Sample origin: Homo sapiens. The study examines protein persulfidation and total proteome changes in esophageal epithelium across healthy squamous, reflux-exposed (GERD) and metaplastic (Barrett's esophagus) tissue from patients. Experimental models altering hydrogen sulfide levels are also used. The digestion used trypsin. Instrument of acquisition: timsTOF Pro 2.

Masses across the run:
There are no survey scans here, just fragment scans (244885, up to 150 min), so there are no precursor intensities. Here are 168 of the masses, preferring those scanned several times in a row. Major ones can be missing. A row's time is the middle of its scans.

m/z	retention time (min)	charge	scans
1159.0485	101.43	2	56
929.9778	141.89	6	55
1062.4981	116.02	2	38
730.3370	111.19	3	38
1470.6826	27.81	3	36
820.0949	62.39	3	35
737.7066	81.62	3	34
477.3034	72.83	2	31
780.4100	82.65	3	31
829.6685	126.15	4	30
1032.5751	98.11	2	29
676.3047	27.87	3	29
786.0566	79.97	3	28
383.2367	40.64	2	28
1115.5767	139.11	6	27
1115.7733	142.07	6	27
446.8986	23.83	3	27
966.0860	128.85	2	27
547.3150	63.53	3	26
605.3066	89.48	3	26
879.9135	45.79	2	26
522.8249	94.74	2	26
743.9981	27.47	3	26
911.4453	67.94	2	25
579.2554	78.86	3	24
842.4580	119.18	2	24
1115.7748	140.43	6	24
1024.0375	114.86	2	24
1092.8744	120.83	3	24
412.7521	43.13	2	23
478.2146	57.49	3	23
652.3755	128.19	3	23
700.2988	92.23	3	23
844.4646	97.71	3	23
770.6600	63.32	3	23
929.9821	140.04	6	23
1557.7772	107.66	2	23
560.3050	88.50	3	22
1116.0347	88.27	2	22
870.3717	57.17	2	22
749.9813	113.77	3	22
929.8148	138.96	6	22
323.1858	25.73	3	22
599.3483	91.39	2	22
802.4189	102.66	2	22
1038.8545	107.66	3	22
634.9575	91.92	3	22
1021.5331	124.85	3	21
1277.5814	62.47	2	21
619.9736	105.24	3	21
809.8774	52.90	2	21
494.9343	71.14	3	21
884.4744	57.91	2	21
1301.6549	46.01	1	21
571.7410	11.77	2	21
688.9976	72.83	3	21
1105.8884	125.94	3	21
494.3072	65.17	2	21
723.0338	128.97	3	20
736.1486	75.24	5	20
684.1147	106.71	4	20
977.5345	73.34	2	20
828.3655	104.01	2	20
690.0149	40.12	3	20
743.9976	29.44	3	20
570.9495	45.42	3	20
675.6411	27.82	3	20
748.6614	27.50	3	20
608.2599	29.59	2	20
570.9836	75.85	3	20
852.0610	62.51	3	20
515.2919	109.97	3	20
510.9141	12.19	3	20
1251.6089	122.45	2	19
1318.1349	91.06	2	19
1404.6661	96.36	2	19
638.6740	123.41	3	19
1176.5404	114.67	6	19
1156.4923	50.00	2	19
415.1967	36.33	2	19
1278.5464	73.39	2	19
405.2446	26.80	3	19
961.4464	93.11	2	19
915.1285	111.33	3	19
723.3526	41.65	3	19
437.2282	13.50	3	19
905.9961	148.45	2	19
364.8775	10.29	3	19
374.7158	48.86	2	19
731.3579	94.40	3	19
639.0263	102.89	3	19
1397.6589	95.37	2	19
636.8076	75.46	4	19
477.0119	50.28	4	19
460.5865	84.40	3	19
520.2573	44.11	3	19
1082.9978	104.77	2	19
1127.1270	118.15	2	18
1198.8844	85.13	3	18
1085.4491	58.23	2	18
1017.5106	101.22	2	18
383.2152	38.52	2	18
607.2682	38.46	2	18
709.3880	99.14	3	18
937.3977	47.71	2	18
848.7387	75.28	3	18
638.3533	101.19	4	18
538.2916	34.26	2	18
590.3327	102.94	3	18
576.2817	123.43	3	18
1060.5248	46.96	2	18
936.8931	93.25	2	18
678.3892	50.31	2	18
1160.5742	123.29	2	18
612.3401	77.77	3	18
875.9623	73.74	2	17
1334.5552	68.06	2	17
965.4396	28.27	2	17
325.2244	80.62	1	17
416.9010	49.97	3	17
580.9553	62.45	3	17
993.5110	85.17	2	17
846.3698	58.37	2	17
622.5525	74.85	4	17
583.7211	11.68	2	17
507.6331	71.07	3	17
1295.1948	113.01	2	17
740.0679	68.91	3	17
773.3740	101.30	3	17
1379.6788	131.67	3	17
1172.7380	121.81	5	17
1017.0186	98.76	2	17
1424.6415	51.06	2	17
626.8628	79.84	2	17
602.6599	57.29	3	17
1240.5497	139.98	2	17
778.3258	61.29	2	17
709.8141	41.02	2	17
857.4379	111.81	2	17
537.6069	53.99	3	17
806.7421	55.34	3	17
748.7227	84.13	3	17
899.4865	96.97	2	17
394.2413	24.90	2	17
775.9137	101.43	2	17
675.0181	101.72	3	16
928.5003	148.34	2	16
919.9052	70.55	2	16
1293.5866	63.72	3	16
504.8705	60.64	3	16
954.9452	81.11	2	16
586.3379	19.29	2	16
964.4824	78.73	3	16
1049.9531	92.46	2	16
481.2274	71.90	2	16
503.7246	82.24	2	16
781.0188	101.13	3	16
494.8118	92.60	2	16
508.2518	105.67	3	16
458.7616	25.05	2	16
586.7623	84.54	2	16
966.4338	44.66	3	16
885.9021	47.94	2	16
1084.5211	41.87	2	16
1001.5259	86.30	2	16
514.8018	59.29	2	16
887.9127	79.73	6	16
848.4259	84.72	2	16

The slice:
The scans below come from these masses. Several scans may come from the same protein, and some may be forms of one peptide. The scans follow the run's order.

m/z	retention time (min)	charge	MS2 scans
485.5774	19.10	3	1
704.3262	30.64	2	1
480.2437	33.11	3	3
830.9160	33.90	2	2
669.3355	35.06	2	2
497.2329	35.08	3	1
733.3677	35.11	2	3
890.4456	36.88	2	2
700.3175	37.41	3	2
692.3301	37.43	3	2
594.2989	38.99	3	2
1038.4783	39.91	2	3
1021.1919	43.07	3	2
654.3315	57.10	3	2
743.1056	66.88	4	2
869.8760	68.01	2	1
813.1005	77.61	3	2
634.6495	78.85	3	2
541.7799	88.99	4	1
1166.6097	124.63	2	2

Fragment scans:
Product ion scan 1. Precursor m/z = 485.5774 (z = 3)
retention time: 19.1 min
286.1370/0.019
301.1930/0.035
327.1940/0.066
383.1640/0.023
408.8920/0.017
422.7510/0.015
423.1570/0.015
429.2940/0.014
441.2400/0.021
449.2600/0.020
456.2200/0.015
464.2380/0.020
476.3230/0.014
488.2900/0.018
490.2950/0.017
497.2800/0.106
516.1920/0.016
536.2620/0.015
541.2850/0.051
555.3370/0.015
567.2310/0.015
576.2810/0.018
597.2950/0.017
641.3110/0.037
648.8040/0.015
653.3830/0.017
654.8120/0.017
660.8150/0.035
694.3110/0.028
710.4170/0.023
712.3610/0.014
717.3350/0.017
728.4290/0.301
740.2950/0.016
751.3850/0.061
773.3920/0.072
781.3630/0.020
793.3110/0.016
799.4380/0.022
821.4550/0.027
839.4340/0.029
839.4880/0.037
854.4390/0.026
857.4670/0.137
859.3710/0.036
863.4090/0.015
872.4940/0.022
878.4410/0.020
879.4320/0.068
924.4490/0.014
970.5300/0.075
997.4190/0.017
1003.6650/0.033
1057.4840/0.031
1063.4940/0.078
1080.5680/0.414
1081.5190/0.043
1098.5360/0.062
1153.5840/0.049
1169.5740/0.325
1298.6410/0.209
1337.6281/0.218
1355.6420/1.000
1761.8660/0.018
Peak identities: [(497.28, "y5"), (653.38, "y6"), (327.19, "y6^2"), (1098.54, "y9"), (1169.57, "y10"), (1355.64, "y12"), (286.14, "b3"), (751.39, "y7-17"), (878.44, "y8-18"), (879.43, "y8-17"), (1081.52, "y9-17"), (576.28, "y10-18^2"), (1337.63, "y12-18")]
Putative IDs:
1) VGEAW[Oxidation]QDRPGAPR | 0.70

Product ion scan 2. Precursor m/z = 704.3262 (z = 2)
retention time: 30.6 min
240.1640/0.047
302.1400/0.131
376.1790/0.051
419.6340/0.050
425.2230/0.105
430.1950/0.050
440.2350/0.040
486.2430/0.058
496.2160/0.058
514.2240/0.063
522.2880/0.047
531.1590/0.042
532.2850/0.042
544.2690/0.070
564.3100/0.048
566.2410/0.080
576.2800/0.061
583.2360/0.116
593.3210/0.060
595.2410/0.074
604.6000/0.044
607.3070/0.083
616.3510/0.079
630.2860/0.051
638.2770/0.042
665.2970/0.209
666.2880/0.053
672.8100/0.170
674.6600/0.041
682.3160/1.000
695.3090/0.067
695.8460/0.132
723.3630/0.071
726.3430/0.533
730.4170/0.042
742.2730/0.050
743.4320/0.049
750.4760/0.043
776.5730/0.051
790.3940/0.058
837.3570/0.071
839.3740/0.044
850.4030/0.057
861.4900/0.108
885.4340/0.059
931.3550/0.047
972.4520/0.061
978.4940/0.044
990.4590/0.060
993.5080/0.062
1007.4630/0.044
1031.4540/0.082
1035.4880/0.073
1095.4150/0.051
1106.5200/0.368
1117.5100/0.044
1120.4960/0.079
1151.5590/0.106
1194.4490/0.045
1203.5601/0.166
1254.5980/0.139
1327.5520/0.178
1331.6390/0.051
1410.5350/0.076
Peak identities: [(302.14, "y3"), (430.20, "y4"), (726.34, "y7"), (993.51, "y10"), (583.24, "b7"), (682.32, "b8"), (850.40, "b10"), (1106.52, "b12"), (1203.56, "b13"), (665.30, "b8-17")]
Putative IDs:
1) GGQGDPAVPAQQPAD | 0.99

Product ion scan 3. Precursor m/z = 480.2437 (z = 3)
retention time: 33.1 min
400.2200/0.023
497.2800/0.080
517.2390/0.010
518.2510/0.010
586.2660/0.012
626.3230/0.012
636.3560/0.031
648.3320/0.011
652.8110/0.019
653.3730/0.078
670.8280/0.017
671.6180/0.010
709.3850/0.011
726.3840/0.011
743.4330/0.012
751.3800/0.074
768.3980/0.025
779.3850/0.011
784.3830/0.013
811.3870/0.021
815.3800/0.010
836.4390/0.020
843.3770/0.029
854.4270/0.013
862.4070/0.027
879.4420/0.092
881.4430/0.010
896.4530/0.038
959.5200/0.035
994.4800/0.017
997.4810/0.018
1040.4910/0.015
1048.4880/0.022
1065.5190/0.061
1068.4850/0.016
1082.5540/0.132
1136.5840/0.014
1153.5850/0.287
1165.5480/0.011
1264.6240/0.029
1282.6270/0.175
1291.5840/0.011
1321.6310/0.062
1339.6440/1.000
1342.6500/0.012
Peak identities: [(497.28, "y5"), (653.37, "y6"), (768.40, "y7"), (896.45, "y8"), (1082.55, "y9"), (1153.59, "y10"), (1282.63, "y11"), (1339.64, "y12"), (1264.62, "b12"), (636.36, "y6-17"), (751.38, "y7-17"), (879.44, "y8-17"), (1065.52, "y9-17"), (1321.63, "y12-18")]
Putative IDs:
1) VGEAWQDRPGAPR | 0.99

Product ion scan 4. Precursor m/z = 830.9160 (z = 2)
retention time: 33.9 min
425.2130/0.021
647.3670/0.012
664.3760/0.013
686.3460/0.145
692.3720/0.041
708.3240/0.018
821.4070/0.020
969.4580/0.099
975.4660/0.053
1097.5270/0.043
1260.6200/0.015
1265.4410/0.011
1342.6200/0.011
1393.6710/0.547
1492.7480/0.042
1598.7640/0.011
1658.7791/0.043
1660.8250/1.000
Peak identities: [(686.35, "y6"), (969.46, "y9"), (1097.53, "y10"), (1393.67, "y13"), (1492.75, "y14"), (692.37, "b7"), (1260.62, "b13"), (664.38, "a7"), (1660.83, "parent"), (425.21, "int(PAQQ)")]
Putative IDs:
1) PAVPAQQPADPSTPER | 0.90

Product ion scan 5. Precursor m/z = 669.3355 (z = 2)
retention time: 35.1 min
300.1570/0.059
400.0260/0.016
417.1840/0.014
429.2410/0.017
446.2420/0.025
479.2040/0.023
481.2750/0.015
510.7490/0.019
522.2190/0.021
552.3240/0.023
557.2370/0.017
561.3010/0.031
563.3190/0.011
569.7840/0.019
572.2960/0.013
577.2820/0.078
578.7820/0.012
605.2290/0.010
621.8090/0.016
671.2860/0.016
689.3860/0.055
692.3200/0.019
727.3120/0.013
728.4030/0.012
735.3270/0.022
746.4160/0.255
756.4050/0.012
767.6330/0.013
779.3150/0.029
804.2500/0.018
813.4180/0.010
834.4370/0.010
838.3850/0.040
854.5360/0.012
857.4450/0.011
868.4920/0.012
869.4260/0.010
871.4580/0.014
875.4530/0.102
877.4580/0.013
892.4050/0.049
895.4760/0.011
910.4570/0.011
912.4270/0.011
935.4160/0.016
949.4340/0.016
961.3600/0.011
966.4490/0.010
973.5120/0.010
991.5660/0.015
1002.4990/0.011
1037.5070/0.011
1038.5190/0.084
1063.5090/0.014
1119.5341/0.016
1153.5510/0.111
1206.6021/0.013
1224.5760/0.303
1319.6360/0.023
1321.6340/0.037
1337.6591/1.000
Peak identities: [(561.30, "y5"), (689.39, "y6"), (746.42, "y7"), (875.45, "y8"), (1038.52, "y9"), (1153.55, "y10"), (577.28, "y10^2"), (1224.58, "y11"), (300.16, "b3"), (892.41, "b8"), (429.24, "y4-17"), (728.40, "y7-18"), (857.45, "y8-18"), (510.75, "y9-18^2")]
Putative IDs:
1) LADYEGKDVATR | 0.99

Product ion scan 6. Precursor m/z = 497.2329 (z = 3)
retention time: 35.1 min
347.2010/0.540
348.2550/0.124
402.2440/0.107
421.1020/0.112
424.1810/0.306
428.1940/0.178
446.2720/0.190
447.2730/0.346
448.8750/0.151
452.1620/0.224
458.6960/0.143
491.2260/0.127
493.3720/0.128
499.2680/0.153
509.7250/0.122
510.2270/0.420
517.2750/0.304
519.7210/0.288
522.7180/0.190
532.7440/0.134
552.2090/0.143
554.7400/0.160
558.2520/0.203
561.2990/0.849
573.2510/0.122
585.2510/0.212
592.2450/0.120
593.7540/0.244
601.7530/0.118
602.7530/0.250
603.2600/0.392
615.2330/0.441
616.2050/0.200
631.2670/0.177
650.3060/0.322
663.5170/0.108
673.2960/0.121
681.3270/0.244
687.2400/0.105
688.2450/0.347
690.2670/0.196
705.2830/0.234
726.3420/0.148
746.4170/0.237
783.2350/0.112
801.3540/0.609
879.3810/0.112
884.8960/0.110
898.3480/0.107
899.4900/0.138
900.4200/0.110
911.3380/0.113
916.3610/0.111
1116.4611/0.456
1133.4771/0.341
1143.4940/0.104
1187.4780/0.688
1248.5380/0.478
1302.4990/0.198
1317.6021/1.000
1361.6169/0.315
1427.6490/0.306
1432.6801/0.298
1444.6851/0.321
Peak identities: [(347.20, "y3"), (446.27, "y4"), (561.30, "y5"), (746.42, "y7"), (1248.54, "y11"), (1361.62, "y12"), (681.33, "y12^2"), (1432.68, "y13"), (615.23, "b6"), (522.72, "b10^2"), (1143.49, "b11"), (491.23, "parent-18^3")]
Putative IDs:
1) GALADYEGKDVATR + an aluminium ion in place of three protons (+23.958 Da) (site open) | 0.90

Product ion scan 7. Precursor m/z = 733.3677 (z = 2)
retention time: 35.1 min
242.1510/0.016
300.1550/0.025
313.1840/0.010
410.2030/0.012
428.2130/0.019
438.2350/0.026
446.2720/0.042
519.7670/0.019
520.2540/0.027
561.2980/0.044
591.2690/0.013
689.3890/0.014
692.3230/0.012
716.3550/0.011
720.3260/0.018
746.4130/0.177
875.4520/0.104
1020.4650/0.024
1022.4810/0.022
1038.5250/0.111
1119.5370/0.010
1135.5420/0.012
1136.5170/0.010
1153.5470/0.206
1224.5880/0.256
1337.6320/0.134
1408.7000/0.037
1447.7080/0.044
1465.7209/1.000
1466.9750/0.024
Against scan 6, this peptide measures about 23.96 Da lighter. Shared peaks include scan 6's y4, y5 and y7. Moved by the same mass: that scan's b6 to 591.27, b11 to 1119.54, y11 to 1224.59, y13 to 1408.70.
Peak identities: [(446.27, "y4"), (561.30, "y5"), (689.39, "y6"), (746.41, "y7"), (875.45, "y8"), (438.24, "y8^2"), (1038.53, "y9"), (519.77, "y9^2"), (1153.55, "y10"), (1224.59, "y11"), (1408.70, "y13"), (242.15, "b3"), (313.18, "b4"), (428.21, "b5"), (591.27, "b6"), (720.33, "b7"), (1020.47, "b10"), (1119.54, "b11"), (1135.54, "y10-18"), (1136.52, "y10-17"), (410.20, "b5-18"), (692.32, "a7"), (1465.72, "parent"), (300.16, "int(LAD)")]
Putative IDs:
1) GALADYEGKDVATR | 0.99

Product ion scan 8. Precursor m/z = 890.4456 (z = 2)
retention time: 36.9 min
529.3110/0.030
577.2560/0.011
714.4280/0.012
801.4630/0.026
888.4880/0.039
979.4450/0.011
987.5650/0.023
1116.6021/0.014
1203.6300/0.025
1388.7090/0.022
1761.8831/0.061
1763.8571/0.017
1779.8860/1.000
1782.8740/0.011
Peak identities: [(529.31, "y5"), (714.43, "y7"), (801.46, "y8"), (888.49, "y9"), (987.57, "y10"), (1116.60, "y11"), (1203.63, "y12"), (1388.71, "y14"), (577.26, "b5"), (979.45, "b9"), (1779.89, "parent")]
Putative IDs:
1) EYVNASEVSSGKPVSAR | 0.99

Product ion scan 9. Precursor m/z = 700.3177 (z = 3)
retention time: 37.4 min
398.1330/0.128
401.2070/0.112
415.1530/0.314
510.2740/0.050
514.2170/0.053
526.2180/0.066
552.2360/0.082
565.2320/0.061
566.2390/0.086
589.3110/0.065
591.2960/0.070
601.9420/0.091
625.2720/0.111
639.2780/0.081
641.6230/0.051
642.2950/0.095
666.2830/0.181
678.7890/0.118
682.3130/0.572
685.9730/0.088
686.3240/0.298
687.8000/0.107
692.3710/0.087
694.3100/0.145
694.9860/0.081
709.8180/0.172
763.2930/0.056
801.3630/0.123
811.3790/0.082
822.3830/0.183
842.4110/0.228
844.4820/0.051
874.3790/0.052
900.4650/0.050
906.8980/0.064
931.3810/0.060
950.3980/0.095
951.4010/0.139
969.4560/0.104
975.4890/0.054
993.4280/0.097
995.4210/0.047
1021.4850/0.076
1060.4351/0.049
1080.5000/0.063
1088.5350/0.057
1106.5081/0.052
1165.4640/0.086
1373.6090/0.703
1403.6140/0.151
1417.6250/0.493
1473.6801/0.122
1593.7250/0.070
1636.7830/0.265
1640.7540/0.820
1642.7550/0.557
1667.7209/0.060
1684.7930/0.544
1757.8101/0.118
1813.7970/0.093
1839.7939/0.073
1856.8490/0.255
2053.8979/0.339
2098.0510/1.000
Peak identities: none made
Putative IDs: no confident match

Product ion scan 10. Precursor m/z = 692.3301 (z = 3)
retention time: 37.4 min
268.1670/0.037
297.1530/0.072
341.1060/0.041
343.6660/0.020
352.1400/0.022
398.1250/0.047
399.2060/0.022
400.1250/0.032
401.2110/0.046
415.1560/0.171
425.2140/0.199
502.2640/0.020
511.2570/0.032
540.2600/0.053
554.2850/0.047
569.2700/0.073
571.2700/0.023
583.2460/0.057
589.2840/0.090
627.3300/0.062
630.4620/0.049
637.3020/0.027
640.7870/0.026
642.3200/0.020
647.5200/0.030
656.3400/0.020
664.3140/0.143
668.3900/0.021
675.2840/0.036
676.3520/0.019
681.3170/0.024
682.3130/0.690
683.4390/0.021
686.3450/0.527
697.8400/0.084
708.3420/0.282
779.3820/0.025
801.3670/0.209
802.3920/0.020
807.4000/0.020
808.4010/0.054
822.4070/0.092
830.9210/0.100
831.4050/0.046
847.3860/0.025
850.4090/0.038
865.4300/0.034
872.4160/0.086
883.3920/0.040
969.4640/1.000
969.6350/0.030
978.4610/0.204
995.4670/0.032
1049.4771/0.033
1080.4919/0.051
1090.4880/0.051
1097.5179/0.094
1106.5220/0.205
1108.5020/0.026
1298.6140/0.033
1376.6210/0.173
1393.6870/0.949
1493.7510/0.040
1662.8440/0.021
Relative to scan 4, the neutral mass is about 414.15 Da heavier. Shared peaks include scan 4's y6, y9, y10 and y13. Moved by the same mass: that scan's b7 to 1106.52 (b12 here).
Peak identities: [(401.21, "y3"), (502.26, "y4"), (589.28, "y5"), (686.35, "y6"), (801.37, "y7"), (872.42, "y8"), (969.46, "y9"), (1097.52, "y10"), (1393.69, "y13"), (830.92, "y16^2"), (415.16, "b5"), (583.25, "b7"), (682.31, "b8"), (779.38, "b9"), (850.41, "b10"), (978.46, "b11"), (1106.52, "b12"), (1080.49, "y10-17"), (540.26, "y10-18^2"), (1376.62, "y13-17"), (822.41, "y16-17^2"), (398.13, "b5-17"), (664.31, "b8-18"), (268.17, "int(PAV)"), (297.15, "int(PAQ)"), (425.21, "int(PAQQ)")]
Putative IDs:
1) GGQGDPAVPAQQPADPSTPER | 0.99

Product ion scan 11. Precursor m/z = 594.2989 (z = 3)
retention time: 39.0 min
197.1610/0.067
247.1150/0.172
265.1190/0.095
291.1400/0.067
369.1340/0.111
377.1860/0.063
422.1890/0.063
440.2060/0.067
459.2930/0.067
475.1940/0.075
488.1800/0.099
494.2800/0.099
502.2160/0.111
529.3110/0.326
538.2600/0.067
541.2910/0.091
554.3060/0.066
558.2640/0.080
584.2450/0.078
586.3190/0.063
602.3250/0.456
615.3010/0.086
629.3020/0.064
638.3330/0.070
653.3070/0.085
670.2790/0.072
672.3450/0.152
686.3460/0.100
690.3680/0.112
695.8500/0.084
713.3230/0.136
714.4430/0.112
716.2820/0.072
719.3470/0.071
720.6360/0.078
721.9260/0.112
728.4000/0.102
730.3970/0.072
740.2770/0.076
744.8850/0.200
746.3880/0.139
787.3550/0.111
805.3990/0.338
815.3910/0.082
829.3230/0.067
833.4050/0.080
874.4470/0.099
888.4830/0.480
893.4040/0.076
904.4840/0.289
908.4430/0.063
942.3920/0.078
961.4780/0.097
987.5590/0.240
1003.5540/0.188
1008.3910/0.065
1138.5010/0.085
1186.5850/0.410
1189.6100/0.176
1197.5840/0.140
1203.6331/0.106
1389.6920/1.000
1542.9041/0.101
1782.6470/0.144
Peak identities: [(529.31, "y5"), (888.48, "y9"), (987.56, "y10"), (494.28, "y10^2"), (1203.63, "y12"), (602.33, "y12^2"), (1389.69, "y14"), (744.89, "y15^2"), (893.40, "b8"), (1186.59, "y12-17"), (686.35, "y14-18^2"), (265.12, "a2")]
Putative IDs:
1) EYVN[Deamidated]ASEVSSGKPVSAR | 0.30
2) EYVNASEVSSGKPVSAR at M+1 | 0.25

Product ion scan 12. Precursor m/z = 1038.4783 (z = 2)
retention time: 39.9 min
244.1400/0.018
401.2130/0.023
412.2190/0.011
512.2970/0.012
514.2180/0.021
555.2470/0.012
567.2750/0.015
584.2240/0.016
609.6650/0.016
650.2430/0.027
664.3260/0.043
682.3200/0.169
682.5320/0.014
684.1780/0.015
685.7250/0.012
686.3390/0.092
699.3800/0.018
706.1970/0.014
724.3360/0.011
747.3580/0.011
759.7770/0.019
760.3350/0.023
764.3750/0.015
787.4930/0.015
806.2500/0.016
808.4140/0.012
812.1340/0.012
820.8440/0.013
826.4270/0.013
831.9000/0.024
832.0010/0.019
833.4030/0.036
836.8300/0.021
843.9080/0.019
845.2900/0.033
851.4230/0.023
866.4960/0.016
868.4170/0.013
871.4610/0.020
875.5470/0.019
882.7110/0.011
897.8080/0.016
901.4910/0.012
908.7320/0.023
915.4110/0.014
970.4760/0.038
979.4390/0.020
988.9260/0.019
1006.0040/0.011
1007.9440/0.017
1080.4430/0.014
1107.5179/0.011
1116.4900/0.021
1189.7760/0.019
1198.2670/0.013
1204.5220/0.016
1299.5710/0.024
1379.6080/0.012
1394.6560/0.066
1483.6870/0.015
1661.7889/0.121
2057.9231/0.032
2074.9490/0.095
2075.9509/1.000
Peak identities: [(401.21, "y3"), (686.34, "y6"), (1394.66, "y13"), (747.36, "y14^2"), (1661.79, "y16"), (682.32, "b8"), (979.44, "b11"), (1107.52, "b12"), (2075.95, "parent")]
Putative IDs:
1) GGQGDPAVPAQ[Deamidated]QPADPSTPER | 0.30

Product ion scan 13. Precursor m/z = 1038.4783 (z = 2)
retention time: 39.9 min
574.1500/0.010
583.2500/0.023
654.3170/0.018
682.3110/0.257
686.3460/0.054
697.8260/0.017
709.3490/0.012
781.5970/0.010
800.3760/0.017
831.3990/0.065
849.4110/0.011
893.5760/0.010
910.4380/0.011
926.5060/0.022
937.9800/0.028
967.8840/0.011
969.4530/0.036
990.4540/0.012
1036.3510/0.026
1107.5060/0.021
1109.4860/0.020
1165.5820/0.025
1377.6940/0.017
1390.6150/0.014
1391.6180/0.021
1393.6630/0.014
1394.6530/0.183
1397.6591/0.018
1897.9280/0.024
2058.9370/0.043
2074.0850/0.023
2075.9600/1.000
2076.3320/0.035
Peak identities: [(686.35, "y6"), (969.45, "y9"), (1394.65, "y13"), (697.83, "y13^2"), (831.40, "y16^2"), (583.25, "b7"), (682.31, "b8"), (1107.51, "b12"), (1390.62, "b15"), (654.32, "a8"), (2075.96, "parent"), (1391.62, "b15 M+1")]
Putative IDs:
1) GGQGDPAVPAQ[Deamidated]QPADPSTPER | 0.45
2) GGQGDPAVPAQQ[Deamidated]PADPSTPER | 0.40

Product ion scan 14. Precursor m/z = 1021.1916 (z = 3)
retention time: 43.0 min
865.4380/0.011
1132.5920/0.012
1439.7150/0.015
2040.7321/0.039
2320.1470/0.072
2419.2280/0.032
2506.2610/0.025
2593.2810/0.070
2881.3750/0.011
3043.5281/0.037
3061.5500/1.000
Peak identities: [(3061.55, "parent")]
Putative IDs:
1) GGHERPPSPGLRGLLT[Phospho]DSPAATVLAEARR | 0.25
2) EEALLS[Phospho]VLTERRAFRPYGLHGGEPGAR | 0.10
3) EEALLSVLT[Phospho]ERRAFRPYGLHGGEPGAR | 0.05

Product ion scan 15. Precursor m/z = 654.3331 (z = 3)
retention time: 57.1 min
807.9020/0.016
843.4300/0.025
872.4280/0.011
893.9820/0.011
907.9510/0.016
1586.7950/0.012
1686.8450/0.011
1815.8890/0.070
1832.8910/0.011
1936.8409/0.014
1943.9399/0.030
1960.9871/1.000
Peak identities: [(893.98, "y15^2"), (807.90, "b14^2"), (843.43, "b15^2"), (907.95, "b16^2"), (1960.99, "parent")]
Putative IDs:
1) SSALREEVQSLREEAEK | 0.90

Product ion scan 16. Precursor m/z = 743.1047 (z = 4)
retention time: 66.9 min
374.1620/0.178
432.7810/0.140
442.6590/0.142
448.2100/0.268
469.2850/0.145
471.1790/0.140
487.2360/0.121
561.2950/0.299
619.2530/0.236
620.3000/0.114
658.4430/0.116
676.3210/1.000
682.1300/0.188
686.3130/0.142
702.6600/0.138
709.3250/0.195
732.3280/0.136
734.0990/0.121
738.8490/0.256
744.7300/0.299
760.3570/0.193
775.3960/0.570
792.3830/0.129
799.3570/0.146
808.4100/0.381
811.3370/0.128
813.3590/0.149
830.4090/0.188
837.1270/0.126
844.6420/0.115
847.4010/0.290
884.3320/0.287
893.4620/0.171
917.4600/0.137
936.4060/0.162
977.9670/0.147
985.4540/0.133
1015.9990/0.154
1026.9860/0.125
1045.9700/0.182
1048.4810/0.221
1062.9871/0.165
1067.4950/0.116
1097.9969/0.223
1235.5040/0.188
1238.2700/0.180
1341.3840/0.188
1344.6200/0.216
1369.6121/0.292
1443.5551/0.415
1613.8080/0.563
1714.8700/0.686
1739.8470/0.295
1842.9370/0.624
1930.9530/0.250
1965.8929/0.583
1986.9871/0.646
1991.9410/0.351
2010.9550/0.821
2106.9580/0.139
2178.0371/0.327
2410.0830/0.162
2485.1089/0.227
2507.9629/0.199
Peak identities: [(448.21, "y4"), (561.30, "y5"), (676.32, "y6"), (775.40, "y7"), (917.46, "y9"), (1613.81, "y16"), (1714.87, "y17"), (893.46, "y18^2"), (1842.94, "y19"), (1986.99, "y21"), (799.36, "y25^3"), (374.16, "b4"), (884.33, "b9"), (1098.00, "b24^2"), (2106.96, "b23-17"), (738.85, "parent-17^4")]
Putative IDs:
1) SSAQLSDGNVGSGATGSRPEGLAAVDIGSER and an aluminium ion in place of three protons (+23.958 Da), position not fixed by the fragments | 0.40

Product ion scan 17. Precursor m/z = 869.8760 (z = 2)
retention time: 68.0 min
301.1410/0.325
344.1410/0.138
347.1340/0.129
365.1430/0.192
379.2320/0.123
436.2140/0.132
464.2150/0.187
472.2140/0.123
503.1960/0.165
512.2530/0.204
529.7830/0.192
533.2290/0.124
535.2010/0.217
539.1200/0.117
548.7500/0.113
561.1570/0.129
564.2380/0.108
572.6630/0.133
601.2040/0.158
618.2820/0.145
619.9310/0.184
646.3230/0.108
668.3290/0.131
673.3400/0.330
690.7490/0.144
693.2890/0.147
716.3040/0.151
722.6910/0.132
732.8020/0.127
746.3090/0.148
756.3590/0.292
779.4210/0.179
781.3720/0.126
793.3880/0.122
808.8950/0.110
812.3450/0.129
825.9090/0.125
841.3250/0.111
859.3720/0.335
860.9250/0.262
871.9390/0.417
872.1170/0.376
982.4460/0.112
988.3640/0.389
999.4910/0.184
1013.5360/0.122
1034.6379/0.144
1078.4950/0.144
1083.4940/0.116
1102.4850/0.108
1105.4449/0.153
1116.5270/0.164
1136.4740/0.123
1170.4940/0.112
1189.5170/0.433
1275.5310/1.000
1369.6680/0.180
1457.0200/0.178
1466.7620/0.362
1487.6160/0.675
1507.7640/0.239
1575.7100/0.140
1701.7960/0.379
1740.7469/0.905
Peak identities: none made
Putative IDs: no confident match

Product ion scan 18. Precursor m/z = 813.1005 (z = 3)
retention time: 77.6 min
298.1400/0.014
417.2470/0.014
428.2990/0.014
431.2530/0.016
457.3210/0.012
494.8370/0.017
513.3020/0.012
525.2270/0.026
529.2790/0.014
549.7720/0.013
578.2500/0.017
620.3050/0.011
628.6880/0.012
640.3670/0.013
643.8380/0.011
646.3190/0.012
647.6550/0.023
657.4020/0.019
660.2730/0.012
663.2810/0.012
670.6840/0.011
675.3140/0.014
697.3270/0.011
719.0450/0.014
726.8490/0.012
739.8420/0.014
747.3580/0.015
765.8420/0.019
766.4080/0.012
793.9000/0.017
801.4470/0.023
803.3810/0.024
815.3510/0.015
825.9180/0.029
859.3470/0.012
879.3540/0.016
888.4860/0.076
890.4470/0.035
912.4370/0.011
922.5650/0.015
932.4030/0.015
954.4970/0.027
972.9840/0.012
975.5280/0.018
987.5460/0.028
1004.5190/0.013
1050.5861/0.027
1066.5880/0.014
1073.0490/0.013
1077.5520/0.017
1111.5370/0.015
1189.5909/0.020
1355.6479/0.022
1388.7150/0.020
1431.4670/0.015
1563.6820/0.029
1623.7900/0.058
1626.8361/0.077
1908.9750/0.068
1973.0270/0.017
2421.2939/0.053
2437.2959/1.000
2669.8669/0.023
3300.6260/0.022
Against scan 8, this peptide measures about 657.40 Da heavier. Recurring here: scan 8's y8, y9, y10 and y14.
Peak identities: [(657.40, "y6"), (801.45, "y8"), (888.49, "y9"), (987.55, "y10"), (1388.72, "y14"), (825.92, "y16^2"), (890.45, "y17^2"), (954.50, "y18^2"), (1077.55, "y20^2"), (1908.98, "b18"), (640.37, "y6-17"), (766.41, "b14-18^2"), (2437.30, "parent")]
Putative IDs:
1) GILFVKEYVNASEVSSGKPVSAR | 0.90

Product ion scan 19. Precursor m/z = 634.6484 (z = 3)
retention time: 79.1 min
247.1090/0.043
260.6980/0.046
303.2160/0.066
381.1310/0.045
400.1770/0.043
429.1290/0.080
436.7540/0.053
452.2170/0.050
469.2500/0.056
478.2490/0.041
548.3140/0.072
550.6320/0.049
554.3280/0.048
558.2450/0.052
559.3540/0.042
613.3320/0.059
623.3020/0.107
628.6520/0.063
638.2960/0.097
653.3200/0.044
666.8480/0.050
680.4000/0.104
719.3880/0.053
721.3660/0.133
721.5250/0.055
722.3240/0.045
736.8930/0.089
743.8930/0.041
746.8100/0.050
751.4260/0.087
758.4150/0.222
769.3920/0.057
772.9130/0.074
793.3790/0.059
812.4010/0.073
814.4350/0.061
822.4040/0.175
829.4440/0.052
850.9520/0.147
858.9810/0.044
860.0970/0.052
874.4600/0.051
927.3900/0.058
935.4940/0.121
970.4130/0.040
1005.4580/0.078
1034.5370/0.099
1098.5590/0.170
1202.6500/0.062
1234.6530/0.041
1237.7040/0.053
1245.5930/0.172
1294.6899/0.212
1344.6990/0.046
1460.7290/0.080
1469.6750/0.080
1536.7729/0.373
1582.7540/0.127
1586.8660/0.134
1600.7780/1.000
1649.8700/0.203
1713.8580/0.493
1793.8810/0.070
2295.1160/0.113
Peak identities: [(303.22, "y2"), (721.37, "y6"), (822.40, "y7"), (935.49, "y8"), (1098.56, "y9"), (1245.59, "y10"), (623.30, "y10^2"), (1600.78, "y14"), (1713.86, "y15"), (758.42, "y7-64"), (1536.77, "y14-64"), (1582.75, "y14-18"), (1649.87, "y15-64"), (628.65, "parent-18^3")]
Putative IDs:
1) STIGGQIM[Oxidation]YLTGM[Oxidation]VDKR | 0.99

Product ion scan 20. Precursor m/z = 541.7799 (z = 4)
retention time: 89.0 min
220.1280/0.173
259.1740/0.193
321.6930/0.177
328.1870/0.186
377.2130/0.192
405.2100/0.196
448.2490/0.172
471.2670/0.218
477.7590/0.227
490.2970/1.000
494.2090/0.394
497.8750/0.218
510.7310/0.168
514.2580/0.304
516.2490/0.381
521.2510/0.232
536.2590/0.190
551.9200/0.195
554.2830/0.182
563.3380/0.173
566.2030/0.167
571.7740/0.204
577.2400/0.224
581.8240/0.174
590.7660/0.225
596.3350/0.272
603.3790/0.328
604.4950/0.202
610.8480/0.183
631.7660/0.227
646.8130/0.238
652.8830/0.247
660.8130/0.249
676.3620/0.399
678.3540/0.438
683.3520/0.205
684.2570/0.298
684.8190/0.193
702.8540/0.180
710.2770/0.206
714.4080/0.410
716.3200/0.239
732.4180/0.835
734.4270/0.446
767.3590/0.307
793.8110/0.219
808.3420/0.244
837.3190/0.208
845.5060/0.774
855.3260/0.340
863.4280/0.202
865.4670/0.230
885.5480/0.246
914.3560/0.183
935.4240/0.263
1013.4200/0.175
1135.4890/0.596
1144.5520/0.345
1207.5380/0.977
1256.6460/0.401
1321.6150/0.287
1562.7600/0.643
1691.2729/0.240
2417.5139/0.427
Peak identities: [(377.21, "y3"), (490.30, "y4"), (603.38, "y5"), (732.42, "y6"), (845.51, "y7"), (510.73, "b10^2"), (1135.49, "b11"), (521.25, "b15^3"), (714.41, "y6-18"), (1256.65, "y11-17")]
Putative IDs:
1) KSM[Oxidation]KGAGTNEDALIEILTTR | 0.90

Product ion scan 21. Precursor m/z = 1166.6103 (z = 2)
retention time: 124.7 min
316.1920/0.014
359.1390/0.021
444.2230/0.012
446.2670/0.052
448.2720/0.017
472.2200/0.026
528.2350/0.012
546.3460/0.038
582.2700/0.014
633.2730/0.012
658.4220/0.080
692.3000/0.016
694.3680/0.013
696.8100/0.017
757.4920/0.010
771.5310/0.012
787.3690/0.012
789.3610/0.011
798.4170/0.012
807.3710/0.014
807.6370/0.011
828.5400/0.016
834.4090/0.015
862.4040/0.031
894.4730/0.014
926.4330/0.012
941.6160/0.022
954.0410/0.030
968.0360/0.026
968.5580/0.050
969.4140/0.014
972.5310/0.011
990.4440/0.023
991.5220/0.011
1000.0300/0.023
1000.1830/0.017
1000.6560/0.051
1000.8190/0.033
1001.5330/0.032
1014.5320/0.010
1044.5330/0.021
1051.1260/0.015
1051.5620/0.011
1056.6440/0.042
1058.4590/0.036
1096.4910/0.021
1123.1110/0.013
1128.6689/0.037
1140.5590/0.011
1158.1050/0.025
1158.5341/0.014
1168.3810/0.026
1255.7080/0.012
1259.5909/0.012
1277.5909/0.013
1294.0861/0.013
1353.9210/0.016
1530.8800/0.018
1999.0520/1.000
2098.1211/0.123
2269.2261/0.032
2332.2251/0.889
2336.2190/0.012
Peak identities: [(446.27, "y4"), (658.42, "y6"), (757.49, "y7"), (828.54, "y8"), (941.62, "y9"), (1056.64, "y10"), (1255.71, "y12"), (894.47, "y18^2"), (1999.05, "y20"), (1000.03, "y20^2"), (2098.12, "y21"), (1123.11, "y22^2"), (692.30, "b6"), (862.40, "b8"), (968.04, "y20-64^2"), (991.52, "y20-17^2"), (528.24, "b5-17"), (787.37, "b7-18"), (1259.59, "b13-17"), (834.41, "a8"), (1158.11, "parent-17^2"), (2332.23, "parent"), (359.14, "int(PNM[Oxidation])"), (472.22, "int(PNM[Oxidation]I)")]
Putative IDs:
1) SFVPNM[Oxidation]IGGASQADLAVLVISAR | 0.99

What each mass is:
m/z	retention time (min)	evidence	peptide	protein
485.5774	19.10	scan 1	VGEAW[Oxidation]QDRPGAPR (uncertain)	ZNF185, if the peptide is right
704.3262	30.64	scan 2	GGQGDPAVPAQQPAD	ZNF185
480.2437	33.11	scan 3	VGEAWQDRPGAPR	ZNF185
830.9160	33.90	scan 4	PAVPAQQPADPSTPER	ZNF185
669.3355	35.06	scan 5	LADYEGKDVATR	ZNF185
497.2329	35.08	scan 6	GALADYEGKDVATR + an aluminium ion in place of three protons (+23.958 Da) (site open)	ZNF185
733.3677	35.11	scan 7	GALADYEGKDVATR	ZNF185
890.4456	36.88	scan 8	EYVNASEVSSGKPVSAR	ZNF185
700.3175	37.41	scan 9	unassigned	-
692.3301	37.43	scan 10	GGQGDPAVPAQQPADPSTPER	ZNF185
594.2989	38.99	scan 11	EYVN[Deamidated]ASEVSSGKPVSAR (only a guess)	ZNF185, if the peptide is right
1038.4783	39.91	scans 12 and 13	GGQGDPAVPAQ[Deamidated]QPADPSTPER (site uncertain)	ZNF185
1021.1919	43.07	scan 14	GGHERPPSPGLRGLLT[Phospho]DSPAATVLAEARR (only a guess)	-
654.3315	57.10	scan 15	SSALREEVQSLREEAEK	NUMA1
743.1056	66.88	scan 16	SSAQLSDGNVGSGATGSRPEGLAAVDIGSER, carrying an aluminium ion in place of three protons (+23.958 Da) at an undetermined site (only a guess)	ZNF185, if the peptide is right
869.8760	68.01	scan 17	unassigned	-
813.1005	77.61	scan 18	GILFVKEYVNASEVSSGKPVSAR	ZNF185
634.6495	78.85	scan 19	STIGGQIM[Oxidation]YLTGM[Oxidation]VDKR	GSPT1 (or a close relative)
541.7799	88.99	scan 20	KSM[Oxidation]KGAGTNEDALIEILTTR	ANXA3
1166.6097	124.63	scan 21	SFVPNM[Oxidation]IGGASQADLAVLVISAR	GSPT1 (or a close relative)

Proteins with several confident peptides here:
- Scans 2, 3, 4, 5, 6, 7, 8, 10, 13 and 18: 8 peptides of Zinc finger protein 185 (ZNF185, O15231). These scans cover residues 403-416, 430-450, 483-495 and 574-596 of its 689 residues. Scans 1, 11, 12 and 16 may belong here too.
- Scans 19 and 21: 2 peptides of Isoform 2 of Eukaryotic peptide chain release factor GTP-binding subunit ERF3A (GSPT1, P15170-2). These scans cover residues 225-241 and 301-323 of its 636 residues. Each could also come from a close relative.